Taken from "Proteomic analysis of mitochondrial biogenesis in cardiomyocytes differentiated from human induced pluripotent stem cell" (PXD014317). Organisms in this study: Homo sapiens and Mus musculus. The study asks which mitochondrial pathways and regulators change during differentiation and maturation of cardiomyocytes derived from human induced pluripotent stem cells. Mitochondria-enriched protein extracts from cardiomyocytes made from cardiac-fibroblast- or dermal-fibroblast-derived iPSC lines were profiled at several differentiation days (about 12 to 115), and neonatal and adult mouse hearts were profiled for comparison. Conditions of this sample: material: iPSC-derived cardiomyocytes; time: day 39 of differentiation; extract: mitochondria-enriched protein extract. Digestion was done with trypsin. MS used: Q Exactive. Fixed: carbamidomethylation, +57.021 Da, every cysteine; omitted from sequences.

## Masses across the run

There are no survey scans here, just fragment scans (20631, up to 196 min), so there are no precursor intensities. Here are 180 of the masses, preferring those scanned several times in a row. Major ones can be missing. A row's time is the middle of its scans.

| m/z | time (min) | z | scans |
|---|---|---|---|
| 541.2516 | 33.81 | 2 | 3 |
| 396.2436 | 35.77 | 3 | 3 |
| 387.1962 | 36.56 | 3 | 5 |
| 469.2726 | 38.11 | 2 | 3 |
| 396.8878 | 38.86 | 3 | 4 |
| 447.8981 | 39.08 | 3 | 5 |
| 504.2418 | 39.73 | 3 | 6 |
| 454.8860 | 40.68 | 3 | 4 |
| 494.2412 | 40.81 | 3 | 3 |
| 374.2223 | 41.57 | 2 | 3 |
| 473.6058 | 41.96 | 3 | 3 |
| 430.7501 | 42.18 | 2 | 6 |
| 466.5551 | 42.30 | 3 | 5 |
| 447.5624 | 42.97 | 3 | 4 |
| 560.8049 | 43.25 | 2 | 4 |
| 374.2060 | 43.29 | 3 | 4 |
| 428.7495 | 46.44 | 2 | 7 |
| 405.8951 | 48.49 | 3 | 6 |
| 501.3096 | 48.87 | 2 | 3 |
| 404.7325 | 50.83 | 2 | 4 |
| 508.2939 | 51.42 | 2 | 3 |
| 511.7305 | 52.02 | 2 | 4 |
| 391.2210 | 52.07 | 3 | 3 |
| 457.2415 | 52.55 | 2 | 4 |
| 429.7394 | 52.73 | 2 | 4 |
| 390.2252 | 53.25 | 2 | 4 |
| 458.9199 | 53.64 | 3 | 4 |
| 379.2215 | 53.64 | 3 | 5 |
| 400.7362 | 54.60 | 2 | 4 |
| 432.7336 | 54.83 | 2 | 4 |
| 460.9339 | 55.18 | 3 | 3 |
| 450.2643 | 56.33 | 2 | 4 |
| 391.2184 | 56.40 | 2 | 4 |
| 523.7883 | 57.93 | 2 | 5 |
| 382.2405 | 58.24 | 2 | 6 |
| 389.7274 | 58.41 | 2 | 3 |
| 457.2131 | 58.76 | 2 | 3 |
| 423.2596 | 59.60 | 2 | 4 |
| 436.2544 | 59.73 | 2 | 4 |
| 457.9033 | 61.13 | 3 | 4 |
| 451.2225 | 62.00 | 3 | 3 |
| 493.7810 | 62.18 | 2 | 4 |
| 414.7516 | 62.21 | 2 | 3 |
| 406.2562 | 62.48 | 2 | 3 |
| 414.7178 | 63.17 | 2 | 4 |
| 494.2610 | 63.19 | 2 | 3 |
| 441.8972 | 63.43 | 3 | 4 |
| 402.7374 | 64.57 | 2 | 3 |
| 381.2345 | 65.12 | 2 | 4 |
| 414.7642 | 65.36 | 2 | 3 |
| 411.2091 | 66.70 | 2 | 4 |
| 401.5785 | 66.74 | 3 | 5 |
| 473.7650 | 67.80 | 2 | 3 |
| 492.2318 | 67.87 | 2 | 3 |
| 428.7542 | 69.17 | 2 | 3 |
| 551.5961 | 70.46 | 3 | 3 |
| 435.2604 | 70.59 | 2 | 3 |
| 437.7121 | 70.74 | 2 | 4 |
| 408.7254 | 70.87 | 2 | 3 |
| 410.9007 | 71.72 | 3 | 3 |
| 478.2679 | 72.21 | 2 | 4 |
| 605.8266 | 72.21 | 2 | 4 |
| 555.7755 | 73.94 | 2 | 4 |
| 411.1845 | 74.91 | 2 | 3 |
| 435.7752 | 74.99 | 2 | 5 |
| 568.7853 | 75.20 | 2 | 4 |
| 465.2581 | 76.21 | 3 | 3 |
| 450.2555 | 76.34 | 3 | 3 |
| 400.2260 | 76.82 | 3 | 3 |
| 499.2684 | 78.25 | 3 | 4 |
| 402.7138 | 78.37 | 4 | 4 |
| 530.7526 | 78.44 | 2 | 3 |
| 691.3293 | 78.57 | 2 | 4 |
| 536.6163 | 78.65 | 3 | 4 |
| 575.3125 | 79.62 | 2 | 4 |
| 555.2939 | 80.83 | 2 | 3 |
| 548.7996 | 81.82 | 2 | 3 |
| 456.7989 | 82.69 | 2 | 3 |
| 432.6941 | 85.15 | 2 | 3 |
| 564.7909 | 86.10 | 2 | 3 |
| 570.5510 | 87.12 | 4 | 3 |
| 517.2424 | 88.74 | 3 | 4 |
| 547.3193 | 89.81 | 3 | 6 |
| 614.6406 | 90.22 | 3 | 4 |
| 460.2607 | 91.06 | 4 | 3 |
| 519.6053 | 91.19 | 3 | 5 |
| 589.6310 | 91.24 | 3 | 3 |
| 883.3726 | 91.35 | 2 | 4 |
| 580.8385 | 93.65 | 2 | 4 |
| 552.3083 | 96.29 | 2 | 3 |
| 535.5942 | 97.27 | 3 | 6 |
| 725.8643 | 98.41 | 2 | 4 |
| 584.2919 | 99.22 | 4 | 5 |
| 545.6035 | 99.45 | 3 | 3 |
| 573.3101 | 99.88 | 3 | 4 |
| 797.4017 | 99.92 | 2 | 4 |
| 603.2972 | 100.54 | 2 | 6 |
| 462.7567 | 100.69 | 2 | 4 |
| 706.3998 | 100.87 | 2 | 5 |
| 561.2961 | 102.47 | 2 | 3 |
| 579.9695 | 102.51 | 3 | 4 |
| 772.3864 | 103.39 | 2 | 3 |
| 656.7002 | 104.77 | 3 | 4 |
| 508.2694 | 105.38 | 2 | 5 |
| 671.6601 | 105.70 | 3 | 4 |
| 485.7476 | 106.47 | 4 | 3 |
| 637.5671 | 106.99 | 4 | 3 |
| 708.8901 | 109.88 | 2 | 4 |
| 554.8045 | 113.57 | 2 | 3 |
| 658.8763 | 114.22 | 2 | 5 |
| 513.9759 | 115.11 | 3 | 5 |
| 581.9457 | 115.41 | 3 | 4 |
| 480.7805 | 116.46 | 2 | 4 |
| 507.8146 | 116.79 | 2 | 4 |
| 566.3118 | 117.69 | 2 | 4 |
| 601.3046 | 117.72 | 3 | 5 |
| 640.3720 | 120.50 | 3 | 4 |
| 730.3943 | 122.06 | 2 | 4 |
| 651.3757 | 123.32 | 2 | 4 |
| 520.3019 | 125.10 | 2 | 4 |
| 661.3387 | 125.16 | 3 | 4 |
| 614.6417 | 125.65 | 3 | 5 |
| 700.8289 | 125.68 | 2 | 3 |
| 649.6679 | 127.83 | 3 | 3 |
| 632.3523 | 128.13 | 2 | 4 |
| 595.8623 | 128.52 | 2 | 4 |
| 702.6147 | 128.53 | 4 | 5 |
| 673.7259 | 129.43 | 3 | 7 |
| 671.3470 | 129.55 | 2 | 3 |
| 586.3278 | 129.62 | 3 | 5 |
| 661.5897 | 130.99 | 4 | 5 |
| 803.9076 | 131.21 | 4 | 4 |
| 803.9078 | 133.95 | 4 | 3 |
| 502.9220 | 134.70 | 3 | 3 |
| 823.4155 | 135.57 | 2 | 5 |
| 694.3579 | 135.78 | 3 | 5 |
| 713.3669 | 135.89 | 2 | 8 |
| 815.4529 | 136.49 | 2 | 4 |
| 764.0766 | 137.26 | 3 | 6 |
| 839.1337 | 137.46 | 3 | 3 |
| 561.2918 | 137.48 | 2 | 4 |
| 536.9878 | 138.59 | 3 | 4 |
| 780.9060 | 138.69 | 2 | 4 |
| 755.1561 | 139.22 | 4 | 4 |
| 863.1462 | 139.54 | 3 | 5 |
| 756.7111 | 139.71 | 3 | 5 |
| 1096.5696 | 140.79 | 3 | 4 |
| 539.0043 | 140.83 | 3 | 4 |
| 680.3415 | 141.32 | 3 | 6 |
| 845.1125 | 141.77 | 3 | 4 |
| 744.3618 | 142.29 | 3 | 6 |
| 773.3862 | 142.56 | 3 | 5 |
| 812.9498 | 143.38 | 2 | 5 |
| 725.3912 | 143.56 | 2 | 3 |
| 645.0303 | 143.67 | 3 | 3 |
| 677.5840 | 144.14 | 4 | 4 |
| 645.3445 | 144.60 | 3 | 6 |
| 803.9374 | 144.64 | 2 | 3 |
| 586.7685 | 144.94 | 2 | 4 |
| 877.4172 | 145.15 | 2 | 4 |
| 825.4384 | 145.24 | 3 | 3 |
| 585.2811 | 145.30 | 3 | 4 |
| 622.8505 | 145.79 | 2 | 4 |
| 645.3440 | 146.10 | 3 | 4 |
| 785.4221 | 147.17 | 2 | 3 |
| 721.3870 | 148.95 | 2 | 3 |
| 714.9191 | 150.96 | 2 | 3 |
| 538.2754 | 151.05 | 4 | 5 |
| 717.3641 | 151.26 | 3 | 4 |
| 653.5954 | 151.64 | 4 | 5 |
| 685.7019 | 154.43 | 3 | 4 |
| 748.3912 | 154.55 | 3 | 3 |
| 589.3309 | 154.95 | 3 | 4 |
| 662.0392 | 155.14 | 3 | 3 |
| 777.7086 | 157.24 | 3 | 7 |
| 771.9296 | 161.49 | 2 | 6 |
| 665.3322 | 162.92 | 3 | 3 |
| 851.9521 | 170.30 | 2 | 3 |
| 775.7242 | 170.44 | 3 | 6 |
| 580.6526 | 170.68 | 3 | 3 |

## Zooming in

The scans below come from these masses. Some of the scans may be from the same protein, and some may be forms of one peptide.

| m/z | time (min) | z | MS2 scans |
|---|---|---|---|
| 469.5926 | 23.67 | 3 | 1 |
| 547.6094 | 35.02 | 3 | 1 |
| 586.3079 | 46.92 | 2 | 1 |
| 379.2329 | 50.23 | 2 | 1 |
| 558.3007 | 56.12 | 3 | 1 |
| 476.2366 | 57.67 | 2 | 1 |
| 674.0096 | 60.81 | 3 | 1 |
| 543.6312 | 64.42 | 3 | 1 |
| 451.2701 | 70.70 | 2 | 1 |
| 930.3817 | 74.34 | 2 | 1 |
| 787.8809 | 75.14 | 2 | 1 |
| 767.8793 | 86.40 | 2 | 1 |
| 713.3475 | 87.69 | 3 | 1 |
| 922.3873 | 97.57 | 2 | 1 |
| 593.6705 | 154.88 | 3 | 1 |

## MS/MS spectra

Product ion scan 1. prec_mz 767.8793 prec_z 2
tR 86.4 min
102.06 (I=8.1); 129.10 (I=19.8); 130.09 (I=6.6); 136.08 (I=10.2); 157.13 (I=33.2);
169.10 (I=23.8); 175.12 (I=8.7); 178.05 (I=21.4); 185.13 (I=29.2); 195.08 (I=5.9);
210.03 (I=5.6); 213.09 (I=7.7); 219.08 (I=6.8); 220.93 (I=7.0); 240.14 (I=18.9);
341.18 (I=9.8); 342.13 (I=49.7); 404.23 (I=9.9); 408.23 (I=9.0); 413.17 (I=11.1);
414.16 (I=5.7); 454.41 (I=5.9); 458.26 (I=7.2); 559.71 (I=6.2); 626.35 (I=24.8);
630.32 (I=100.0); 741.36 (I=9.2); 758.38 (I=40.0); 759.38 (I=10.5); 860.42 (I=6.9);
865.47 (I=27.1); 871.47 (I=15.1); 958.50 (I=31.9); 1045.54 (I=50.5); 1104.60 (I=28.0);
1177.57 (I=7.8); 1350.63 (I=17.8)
Hits:
- ALSSMSSLQPEASAR - firm
Explained peaks: Imm-E 102.06; a2 157.13; y1 175.12; b2 185.13; int(SM) 219.08; b4-H2O 341.18; y4 404.23; y6 630.32; y7-NH3 741.36; y7 758.38; p-NH3 2+ 759.38; y8 871.47; y9 958.50; y10 1045.54; y13 1350.63

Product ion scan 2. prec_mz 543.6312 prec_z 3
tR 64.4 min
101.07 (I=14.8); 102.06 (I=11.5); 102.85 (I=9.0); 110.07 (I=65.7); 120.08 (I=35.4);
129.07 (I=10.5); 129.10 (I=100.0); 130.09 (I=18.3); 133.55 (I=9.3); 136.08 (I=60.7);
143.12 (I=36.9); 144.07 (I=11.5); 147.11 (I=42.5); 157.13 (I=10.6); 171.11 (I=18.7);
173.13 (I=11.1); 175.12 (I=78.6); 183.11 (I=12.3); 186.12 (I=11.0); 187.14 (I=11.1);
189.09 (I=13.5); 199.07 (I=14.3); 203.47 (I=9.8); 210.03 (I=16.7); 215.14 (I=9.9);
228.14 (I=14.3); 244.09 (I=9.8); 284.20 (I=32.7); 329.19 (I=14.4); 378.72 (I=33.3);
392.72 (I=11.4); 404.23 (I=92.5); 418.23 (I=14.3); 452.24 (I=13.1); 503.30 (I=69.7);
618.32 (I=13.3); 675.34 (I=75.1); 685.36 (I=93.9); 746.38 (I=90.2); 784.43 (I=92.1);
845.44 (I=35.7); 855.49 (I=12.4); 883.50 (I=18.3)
Hits:
- GITRQEVVAGDVGTAR - firm
Explained peaks: Imm-Q 101.07; Imm-E 102.06; int(AG) 129.07; a2 143.12; b2 171.11; y1 175.12; int(IT-CO) 187.14; int(IT) 215.14; int(VAG) 228.14; int(AGD) 244.09; b7 2+ 392.72; y4 404.23; y5 503.30; y6 618.32; y7 675.34; b6 685.36; y8 746.38; b7 784.43; y9 845.44; b8 883.50

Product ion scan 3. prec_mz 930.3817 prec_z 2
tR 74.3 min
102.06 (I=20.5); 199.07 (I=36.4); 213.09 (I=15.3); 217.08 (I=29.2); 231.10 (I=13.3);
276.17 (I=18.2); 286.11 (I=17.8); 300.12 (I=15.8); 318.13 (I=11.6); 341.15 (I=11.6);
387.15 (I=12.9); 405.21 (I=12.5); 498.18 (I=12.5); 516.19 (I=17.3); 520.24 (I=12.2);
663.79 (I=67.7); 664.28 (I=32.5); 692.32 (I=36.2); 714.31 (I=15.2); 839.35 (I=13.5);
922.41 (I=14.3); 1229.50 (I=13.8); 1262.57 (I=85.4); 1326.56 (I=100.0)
Hits:
- ESSETPDQFM[Oxidation]TADETR - firm
Explained peaks: a1 102.06; b2-H2O 199.07; int(PD) 213.09; b2 217.08; int(ET) 231.10; y2 276.17; b3-H2O 286.11; int(SET-H2O) 300.12; int(SET) 318.13; int(PDQ) 341.15; y3 405.21; b5-H2O 516.19; y4 520.24; y11 2+ 663.79; y6 692.32; y12 2+ 714.31; y7 839.35; y10 1229.50; y11-CH4SO 1262.57; y11 1326.56

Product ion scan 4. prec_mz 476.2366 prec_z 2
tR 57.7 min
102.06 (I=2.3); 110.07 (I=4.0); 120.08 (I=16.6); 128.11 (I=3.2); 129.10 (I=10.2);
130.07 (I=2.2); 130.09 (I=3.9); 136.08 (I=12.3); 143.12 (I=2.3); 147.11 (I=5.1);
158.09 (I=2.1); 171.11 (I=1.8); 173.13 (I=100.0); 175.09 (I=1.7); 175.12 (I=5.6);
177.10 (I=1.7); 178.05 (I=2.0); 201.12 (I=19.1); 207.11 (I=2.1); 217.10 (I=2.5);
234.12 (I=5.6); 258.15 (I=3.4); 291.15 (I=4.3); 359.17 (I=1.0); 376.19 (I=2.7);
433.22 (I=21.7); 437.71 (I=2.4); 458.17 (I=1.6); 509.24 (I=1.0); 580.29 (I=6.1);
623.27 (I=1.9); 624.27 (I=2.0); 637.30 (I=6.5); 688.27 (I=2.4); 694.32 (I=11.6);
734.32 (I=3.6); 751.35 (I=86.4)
Hits:
- TVNVPM[Oxidation]M[Oxidation]K - good
Explained peaks: y1-H2O 129.10; y1-NH3 130.09; y1 147.11; a2 173.13; b2 201.12; y5 637.30; y6-NH3 734.32; y6 751.35

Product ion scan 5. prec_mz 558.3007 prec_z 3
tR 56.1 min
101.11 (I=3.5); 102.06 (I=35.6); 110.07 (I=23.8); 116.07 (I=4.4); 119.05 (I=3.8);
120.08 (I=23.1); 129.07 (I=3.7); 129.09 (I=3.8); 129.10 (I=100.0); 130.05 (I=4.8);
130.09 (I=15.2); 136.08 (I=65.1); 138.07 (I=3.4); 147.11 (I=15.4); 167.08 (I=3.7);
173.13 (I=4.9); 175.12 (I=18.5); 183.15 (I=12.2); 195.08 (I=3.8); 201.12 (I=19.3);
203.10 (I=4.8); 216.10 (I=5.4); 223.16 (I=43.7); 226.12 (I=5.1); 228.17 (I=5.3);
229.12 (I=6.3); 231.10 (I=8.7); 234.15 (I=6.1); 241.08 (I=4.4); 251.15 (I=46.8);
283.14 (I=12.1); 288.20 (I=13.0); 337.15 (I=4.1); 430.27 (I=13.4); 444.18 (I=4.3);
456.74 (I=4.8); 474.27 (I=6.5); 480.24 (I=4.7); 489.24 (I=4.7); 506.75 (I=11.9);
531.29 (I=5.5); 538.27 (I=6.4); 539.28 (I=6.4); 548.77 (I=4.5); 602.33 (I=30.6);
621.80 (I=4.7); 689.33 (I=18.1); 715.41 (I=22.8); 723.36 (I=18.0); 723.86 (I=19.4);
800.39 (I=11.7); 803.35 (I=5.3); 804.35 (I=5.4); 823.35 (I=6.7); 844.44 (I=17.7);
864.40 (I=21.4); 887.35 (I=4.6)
Hits:
- KVTEENKELANELR - firm
Explained peaks: a1 101.11; Imm-E 102.06; y1 175.12; b2 228.17; y2 288.20; y4 531.29; y5 602.33; y6 715.41; y12 2+ 723.36; y12 2+ isotope 723.86; y7 844.44

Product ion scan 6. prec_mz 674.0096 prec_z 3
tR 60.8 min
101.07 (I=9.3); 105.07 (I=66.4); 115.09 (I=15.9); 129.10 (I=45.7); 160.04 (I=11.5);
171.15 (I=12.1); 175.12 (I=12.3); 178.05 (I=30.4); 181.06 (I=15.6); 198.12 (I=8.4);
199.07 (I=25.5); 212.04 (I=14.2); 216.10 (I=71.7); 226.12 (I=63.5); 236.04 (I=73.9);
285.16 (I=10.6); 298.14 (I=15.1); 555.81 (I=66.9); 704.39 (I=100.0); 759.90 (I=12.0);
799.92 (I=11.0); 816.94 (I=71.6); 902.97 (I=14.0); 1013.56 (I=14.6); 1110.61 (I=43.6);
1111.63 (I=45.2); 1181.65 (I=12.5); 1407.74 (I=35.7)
Hits:
- SQGDPQPEAPPKGDVQTIR - good
Explained peaks: Imm-Q 101.07; y1 175.12; int(PQ-CO) 198.12; b2-NH3 199.07; b2 216.10; int(PQ) 226.12; int(PEA) 298.14; y10 2+ 555.81; y13 2+ 704.39; y14-NH3 2+ 759.90; y15 2+ 816.94; y17 2+ 902.97; y9 1013.56; y10 1110.61; y11 1181.65; y13 1407.74

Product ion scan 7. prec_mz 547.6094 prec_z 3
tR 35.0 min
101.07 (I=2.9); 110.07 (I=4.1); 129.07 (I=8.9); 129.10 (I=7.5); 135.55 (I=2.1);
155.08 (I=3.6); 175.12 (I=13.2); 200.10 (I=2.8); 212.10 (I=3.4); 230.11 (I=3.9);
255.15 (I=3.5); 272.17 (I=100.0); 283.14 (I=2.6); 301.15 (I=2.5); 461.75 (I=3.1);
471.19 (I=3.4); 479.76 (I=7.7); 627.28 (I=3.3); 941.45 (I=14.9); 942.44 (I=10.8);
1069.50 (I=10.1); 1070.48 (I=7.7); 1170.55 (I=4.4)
Hits:
- AGATQSNIRPGGGSDPR - good
Explained peaks: a2 101.07; b2 129.07; int(PG) 155.08; y1 175.12; b3 200.10; int(PGG) 212.10; int(TQ) 230.11; y2-NH3 255.15; y2 272.17; b4-H2O 283.14; b4 301.15; int(PGGGSD) 471.19; y7-H2O 627.28

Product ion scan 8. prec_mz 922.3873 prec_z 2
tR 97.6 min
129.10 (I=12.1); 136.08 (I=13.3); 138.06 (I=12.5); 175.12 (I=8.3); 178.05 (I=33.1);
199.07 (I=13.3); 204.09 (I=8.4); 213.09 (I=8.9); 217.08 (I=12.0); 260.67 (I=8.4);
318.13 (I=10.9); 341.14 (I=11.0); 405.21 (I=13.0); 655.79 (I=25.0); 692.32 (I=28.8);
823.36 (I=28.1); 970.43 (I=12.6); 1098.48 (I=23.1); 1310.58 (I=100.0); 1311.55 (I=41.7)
Against scan 3, the neutral mass is about 15.99 Da lighter. Shared peaks include scan 3's b2, y3 and y6. Moved by the same mass, divided by the ion's charge: that scan's y7 to 823.36, y11 to 1310.58, y11 2+ to 655.79.
Hits:
- ESSETPDQFMTADETR - firm
Explained peaks: y1 175.12; b2-H2O 199.07; int(PD) 213.09; b2 217.08; int(SET) 318.13; int(PDQ) 341.14; y3 405.21; y11 2+ 655.79; y6 692.32; y7 823.36; y8 970.43; y9 1098.48; y11 1310.58

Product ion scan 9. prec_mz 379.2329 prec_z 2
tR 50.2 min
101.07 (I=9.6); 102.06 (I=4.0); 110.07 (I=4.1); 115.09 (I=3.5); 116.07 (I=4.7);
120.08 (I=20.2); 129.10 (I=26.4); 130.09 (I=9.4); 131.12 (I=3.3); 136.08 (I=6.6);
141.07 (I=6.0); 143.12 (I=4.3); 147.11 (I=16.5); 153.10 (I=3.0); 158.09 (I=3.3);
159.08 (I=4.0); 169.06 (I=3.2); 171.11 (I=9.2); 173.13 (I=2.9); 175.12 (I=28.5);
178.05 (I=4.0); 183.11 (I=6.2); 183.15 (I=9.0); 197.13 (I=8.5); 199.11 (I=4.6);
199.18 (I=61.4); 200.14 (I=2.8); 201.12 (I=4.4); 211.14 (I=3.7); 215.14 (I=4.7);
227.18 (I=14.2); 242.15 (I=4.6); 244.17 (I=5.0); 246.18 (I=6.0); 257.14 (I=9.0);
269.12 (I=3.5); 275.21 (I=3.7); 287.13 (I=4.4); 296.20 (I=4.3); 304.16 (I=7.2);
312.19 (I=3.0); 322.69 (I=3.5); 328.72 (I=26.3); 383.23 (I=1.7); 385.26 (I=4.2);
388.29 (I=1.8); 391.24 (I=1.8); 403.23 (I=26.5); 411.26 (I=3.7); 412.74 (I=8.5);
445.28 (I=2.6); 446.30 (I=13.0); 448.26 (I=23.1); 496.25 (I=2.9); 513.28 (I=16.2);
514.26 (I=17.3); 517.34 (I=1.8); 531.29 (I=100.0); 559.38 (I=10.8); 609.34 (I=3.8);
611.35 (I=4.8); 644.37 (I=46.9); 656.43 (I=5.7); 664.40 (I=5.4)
Hits:
- IIGNNVK - tentative
Explained peaks: y1-H2O 129.10; y1-NH3 130.09; int(IG-CO) 143.12; y1 147.11; int(IG) 171.11; a2 199.18; b2 227.18; y2 246.18; y6 2+ 322.69; y5-NH3 514.26; y5 531.29; b6 611.35; y6 644.37
Probably mixed in: TPITVVK, 2+, precursor 379.25. Ions: b2 199.11; b3 312.19; y4 446.30; y5 559.38; y6 656.43

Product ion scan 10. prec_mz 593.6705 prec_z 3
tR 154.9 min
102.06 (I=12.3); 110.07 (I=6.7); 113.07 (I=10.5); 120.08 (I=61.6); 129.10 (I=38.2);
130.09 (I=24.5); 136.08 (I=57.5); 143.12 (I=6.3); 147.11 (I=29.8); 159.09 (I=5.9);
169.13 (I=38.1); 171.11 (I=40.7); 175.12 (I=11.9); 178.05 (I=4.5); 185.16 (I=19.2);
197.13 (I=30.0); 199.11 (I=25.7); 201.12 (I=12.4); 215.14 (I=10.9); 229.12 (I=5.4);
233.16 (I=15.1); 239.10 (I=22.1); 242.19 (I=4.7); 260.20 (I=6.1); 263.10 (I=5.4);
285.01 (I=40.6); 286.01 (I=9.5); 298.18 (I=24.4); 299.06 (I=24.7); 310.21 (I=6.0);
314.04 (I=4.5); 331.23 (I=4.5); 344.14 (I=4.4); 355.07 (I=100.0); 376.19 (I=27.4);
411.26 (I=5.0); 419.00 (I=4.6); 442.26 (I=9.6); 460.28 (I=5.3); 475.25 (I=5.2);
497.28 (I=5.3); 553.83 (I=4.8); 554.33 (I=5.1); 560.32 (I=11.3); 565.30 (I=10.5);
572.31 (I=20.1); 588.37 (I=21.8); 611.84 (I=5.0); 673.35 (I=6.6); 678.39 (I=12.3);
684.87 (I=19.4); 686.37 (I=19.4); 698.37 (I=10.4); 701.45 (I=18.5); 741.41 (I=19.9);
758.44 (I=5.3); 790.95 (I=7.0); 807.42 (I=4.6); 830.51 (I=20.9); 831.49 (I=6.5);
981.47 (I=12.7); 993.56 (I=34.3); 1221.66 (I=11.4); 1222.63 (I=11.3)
Hits:
- TPVLFDIYEIKEAIK - firm
Explained peaks: Imm-E 102.06; Imm-F 120.08; y1-H2O 129.10; y1-NH3 130.09; Imm-Y 136.08; y1 147.11; int(PV-CO) 169.13; a2 171.11; int(PV) 197.13; b2 199.11; int(DI-CO) 201.12; int(DI) 229.12; y2-H2O 242.19; y2 260.20; int(FD) 263.10; b3 298.18; int(PVL) 310.21; y3 331.23; int(LFD) 376.19; b4 411.26; y4-H2O 442.26; y4 460.28; y8 2+ 497.28; y9 2+ 553.83; y9 2+ isotope 554.33; int(PVLFD) 572.31; y5 588.37; b6 673.35; y11 2+ 684.87; y6 701.45; y12 2+ 741.41; y13 2+ 790.95; y7 830.51; y8 993.56; y10 1221.66

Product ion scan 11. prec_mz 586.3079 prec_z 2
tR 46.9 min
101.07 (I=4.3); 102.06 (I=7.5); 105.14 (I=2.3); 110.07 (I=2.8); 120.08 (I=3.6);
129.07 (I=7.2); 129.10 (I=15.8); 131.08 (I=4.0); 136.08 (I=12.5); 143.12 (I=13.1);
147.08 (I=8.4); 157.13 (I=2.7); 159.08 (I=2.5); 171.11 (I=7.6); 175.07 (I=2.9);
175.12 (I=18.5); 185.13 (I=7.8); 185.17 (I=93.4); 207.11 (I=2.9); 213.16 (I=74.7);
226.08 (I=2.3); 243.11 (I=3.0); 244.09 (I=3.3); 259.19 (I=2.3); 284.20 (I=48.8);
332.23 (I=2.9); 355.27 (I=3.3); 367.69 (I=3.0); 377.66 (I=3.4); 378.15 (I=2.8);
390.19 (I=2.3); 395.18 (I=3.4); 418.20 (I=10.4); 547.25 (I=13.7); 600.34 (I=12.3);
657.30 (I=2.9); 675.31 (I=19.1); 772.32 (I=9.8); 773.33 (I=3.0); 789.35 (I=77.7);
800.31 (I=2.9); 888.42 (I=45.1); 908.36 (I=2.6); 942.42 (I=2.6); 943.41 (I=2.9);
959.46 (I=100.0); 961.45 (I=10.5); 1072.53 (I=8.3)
Hits:
- VLAVNQENER - firm
Explained peaks: Imm-Q 101.07; Imm-E 102.06; int(AV-CO) 143.12; int(LA-CO) 157.13; int(AV) 171.11; y1 175.12; int(LA) 185.13; a2 185.17; b2 213.16; int(EN-H2O) 226.08; int(NQ) 243.11; int(EN) 244.09; b3 284.20; y6 2+ 395.18; y3 418.20; y4 547.25; y5-H2O 657.30; y5 675.31; y6-NH3 772.32; y6 789.35; y7 888.42; y8-NH3 942.42; y8 959.46; y9 1072.53

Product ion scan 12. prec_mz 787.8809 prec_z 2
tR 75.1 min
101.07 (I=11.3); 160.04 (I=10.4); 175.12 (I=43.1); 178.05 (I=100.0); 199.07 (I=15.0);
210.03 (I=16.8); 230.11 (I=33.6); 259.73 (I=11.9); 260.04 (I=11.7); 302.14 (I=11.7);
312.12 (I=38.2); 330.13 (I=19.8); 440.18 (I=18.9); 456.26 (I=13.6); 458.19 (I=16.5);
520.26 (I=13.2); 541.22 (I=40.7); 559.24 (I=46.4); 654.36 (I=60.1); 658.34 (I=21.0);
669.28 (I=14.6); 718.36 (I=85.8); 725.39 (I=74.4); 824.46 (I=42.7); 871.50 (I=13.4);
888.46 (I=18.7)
Hits:
- [Acetyl]-ADTQTQVAPTPTM[Oxidation]R - firm
Explained peaks: Imm-Q 101.07; y1 175.12; int(TQ) 230.11; a3 302.14; b3-H2O 312.12; b3 330.13; b4-H2O 440.18; y4-CH4SO 456.26; b4 458.19; y4 520.26; b5-H2O 541.22; b5 559.24; y6-CH4SO 654.36; b6-H2O 669.28; y6 718.36; y7-CH4SO 725.39; y8 888.46

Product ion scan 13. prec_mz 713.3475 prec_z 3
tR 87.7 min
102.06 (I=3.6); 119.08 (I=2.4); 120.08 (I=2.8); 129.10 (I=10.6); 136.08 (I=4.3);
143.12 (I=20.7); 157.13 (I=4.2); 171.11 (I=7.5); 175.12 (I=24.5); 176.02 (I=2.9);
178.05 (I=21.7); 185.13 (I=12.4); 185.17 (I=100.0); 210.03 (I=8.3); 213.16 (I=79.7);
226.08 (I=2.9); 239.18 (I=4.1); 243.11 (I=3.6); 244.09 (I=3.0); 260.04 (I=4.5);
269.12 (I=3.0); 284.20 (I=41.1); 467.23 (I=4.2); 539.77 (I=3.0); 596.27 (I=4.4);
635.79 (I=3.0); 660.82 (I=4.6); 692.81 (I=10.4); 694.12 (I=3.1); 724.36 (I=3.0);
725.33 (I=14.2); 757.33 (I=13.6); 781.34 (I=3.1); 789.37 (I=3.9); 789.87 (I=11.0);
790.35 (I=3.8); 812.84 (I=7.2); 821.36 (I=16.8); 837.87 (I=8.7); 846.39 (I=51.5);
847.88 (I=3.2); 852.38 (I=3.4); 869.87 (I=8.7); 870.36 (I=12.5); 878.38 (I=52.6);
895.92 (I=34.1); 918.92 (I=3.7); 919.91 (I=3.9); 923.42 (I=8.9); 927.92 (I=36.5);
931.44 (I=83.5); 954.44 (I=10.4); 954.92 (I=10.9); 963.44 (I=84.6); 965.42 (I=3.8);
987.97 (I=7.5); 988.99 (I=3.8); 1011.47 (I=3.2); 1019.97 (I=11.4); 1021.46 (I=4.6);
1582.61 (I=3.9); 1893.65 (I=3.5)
Relative to scan 11, the neutral mass is about 966.42 Da heavier. Shared peaks include scan 11's b2, b3 and y1. Shifted by that mass, divided by the ion's charge: scan 11's y6 2+ to 878.38 (y13 2+ here).
Hits:
- VLAVNQENERLM[Oxidation]EEYER - firm
Explained peaks: Imm-E 102.06; Imm-Y 136.08; int(AV-CO) 143.12; int(LA-CO) 157.13; int(AV) 171.11; y1 175.12; int(LA) 185.13; a2 185.17; b2 213.16; int(EN-H2O) 226.08; int(NQ) 243.11; int(EN) 244.09; b3 284.20; y3 467.23; y4 596.27; y9 2+ 635.79; y10-CH4SO 2+ 660.82; y10 2+ 692.81; y11 2+ 757.33; y12-CH4SO 2+ 789.37; y12-NH3 2+ 812.84; y12 2+ 821.36; y13-CH4SO 2+ 846.39; y13-NH3 2+ 869.87; y13 2+ 878.38; y14-CH4SO 2+ 895.92; y14-H2O 2+ 918.92; y14 2+ 927.92; y15-CH4SO 2+ 931.44; y15-H2O 2+ 954.44; y15-NH3 2+ 954.92; y15 2+ 963.44; y16-NH3 2+ 1011.47

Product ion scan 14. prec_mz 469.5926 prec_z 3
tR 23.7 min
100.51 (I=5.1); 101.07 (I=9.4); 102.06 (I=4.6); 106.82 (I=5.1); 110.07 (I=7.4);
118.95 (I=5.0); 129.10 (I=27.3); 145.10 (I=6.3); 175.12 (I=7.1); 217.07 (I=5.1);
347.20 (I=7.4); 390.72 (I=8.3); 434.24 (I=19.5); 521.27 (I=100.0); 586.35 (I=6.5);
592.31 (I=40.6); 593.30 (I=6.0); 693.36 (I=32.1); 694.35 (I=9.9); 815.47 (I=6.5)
Hits:
- KKDLTQTASSTAR - firm
Explained peaks: Imm-Q 101.07; b2 2+ 129.10; y1 175.12; y3 347.20; y4 434.24; y5 521.27; b5 586.35; y6 592.31; y7 693.36; b7 815.47

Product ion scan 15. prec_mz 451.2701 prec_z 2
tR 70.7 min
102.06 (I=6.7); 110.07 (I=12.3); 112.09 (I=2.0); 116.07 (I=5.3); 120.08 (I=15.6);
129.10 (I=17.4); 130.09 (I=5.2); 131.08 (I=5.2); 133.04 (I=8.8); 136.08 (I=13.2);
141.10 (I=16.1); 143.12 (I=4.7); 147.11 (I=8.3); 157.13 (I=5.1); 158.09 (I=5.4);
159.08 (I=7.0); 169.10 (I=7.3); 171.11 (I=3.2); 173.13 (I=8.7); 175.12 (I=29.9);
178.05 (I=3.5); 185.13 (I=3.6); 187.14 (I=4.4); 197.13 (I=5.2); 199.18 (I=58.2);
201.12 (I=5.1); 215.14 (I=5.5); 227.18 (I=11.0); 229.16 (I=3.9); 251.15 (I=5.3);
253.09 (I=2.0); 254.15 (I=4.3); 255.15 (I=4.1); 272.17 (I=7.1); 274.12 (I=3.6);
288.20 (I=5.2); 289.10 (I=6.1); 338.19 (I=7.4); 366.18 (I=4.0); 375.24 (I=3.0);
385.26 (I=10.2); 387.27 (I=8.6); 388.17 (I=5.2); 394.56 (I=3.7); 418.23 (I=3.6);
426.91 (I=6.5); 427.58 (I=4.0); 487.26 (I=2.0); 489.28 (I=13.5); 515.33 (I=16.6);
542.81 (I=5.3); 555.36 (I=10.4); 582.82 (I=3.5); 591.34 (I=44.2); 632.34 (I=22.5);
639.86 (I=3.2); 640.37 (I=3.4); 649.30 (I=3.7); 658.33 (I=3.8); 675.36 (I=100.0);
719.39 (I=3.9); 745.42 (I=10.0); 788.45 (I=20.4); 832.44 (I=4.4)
Hits:
- IICQVLR - firm
Explained peaks: Imm-R-NH3 112.09; Imm-C(cam) 133.04; y1-NH3 158.09; y1 175.12; a2 199.18; b2 227.18; int(IC) 274.12; y2 288.20; int(CQ) 289.10; y5 2+ 338.19; y3 387.27; int(CQV) 388.17; y4 515.33; y5-NH3 658.33; y5 675.36; y6 788.45

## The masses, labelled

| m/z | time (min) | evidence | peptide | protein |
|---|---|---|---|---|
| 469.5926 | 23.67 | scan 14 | KKDLTQTASSTAR | MYOF |
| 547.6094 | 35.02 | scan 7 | AGATQSNIRPGGGSDPR | XIRP1 |
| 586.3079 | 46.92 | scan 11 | VLAVNQENER | ACTN2 |
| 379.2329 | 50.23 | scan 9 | IIGNNVK (uncertain) | - |
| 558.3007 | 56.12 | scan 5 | KVTEENKELANELR | THBS1 |
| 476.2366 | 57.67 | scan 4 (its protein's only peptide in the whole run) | TVNVPM[Oxidation]M[Oxidation]K | Serpina3a (rests on one peptide) |
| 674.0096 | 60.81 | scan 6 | SQGDPQPEAPPKGDVQTIR | XIRP1 |
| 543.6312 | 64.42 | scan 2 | GITRQEVVAGDVGTAR | XIRP1 |
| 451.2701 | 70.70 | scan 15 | IICQVLR | XIRP1 (or a close relative) |
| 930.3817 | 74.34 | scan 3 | ESSETPDQFM[Oxidation]TADETR | CD44 |
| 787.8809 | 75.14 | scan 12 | [Acetyl]-ADTQTQVAPTPTM[Oxidation]R | XIRP1 |
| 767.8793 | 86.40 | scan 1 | ALSSMSSLQPEASAR | XIRP1 |
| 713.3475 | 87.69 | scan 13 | VLAVNQENERLM[Oxidation]EEYER | ACTN2 |
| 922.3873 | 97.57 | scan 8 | ESSETPDQFMTADETR | CD44 |
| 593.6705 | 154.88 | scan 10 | TPVLFDIYEIKEAIK | ANXA11 |

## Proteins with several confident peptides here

- Scans 1, 2, 6, 7, 12 and 15: 6 peptides of Xin actin-binding repeat-containing protein 1 (XIRP1, Q702N8). These scans cover residues 2-15, 536-551, 577-595, 830-836, 1096-1112 and 1557-1571 of its 1843 residues. 1 of the peptides could also come from a close relative.
- Scans 11 and 13: 2 peptides of Alpha-actinin-2 (ACTN2, P35609). These scans cover residues 272-288 of its 894 residues.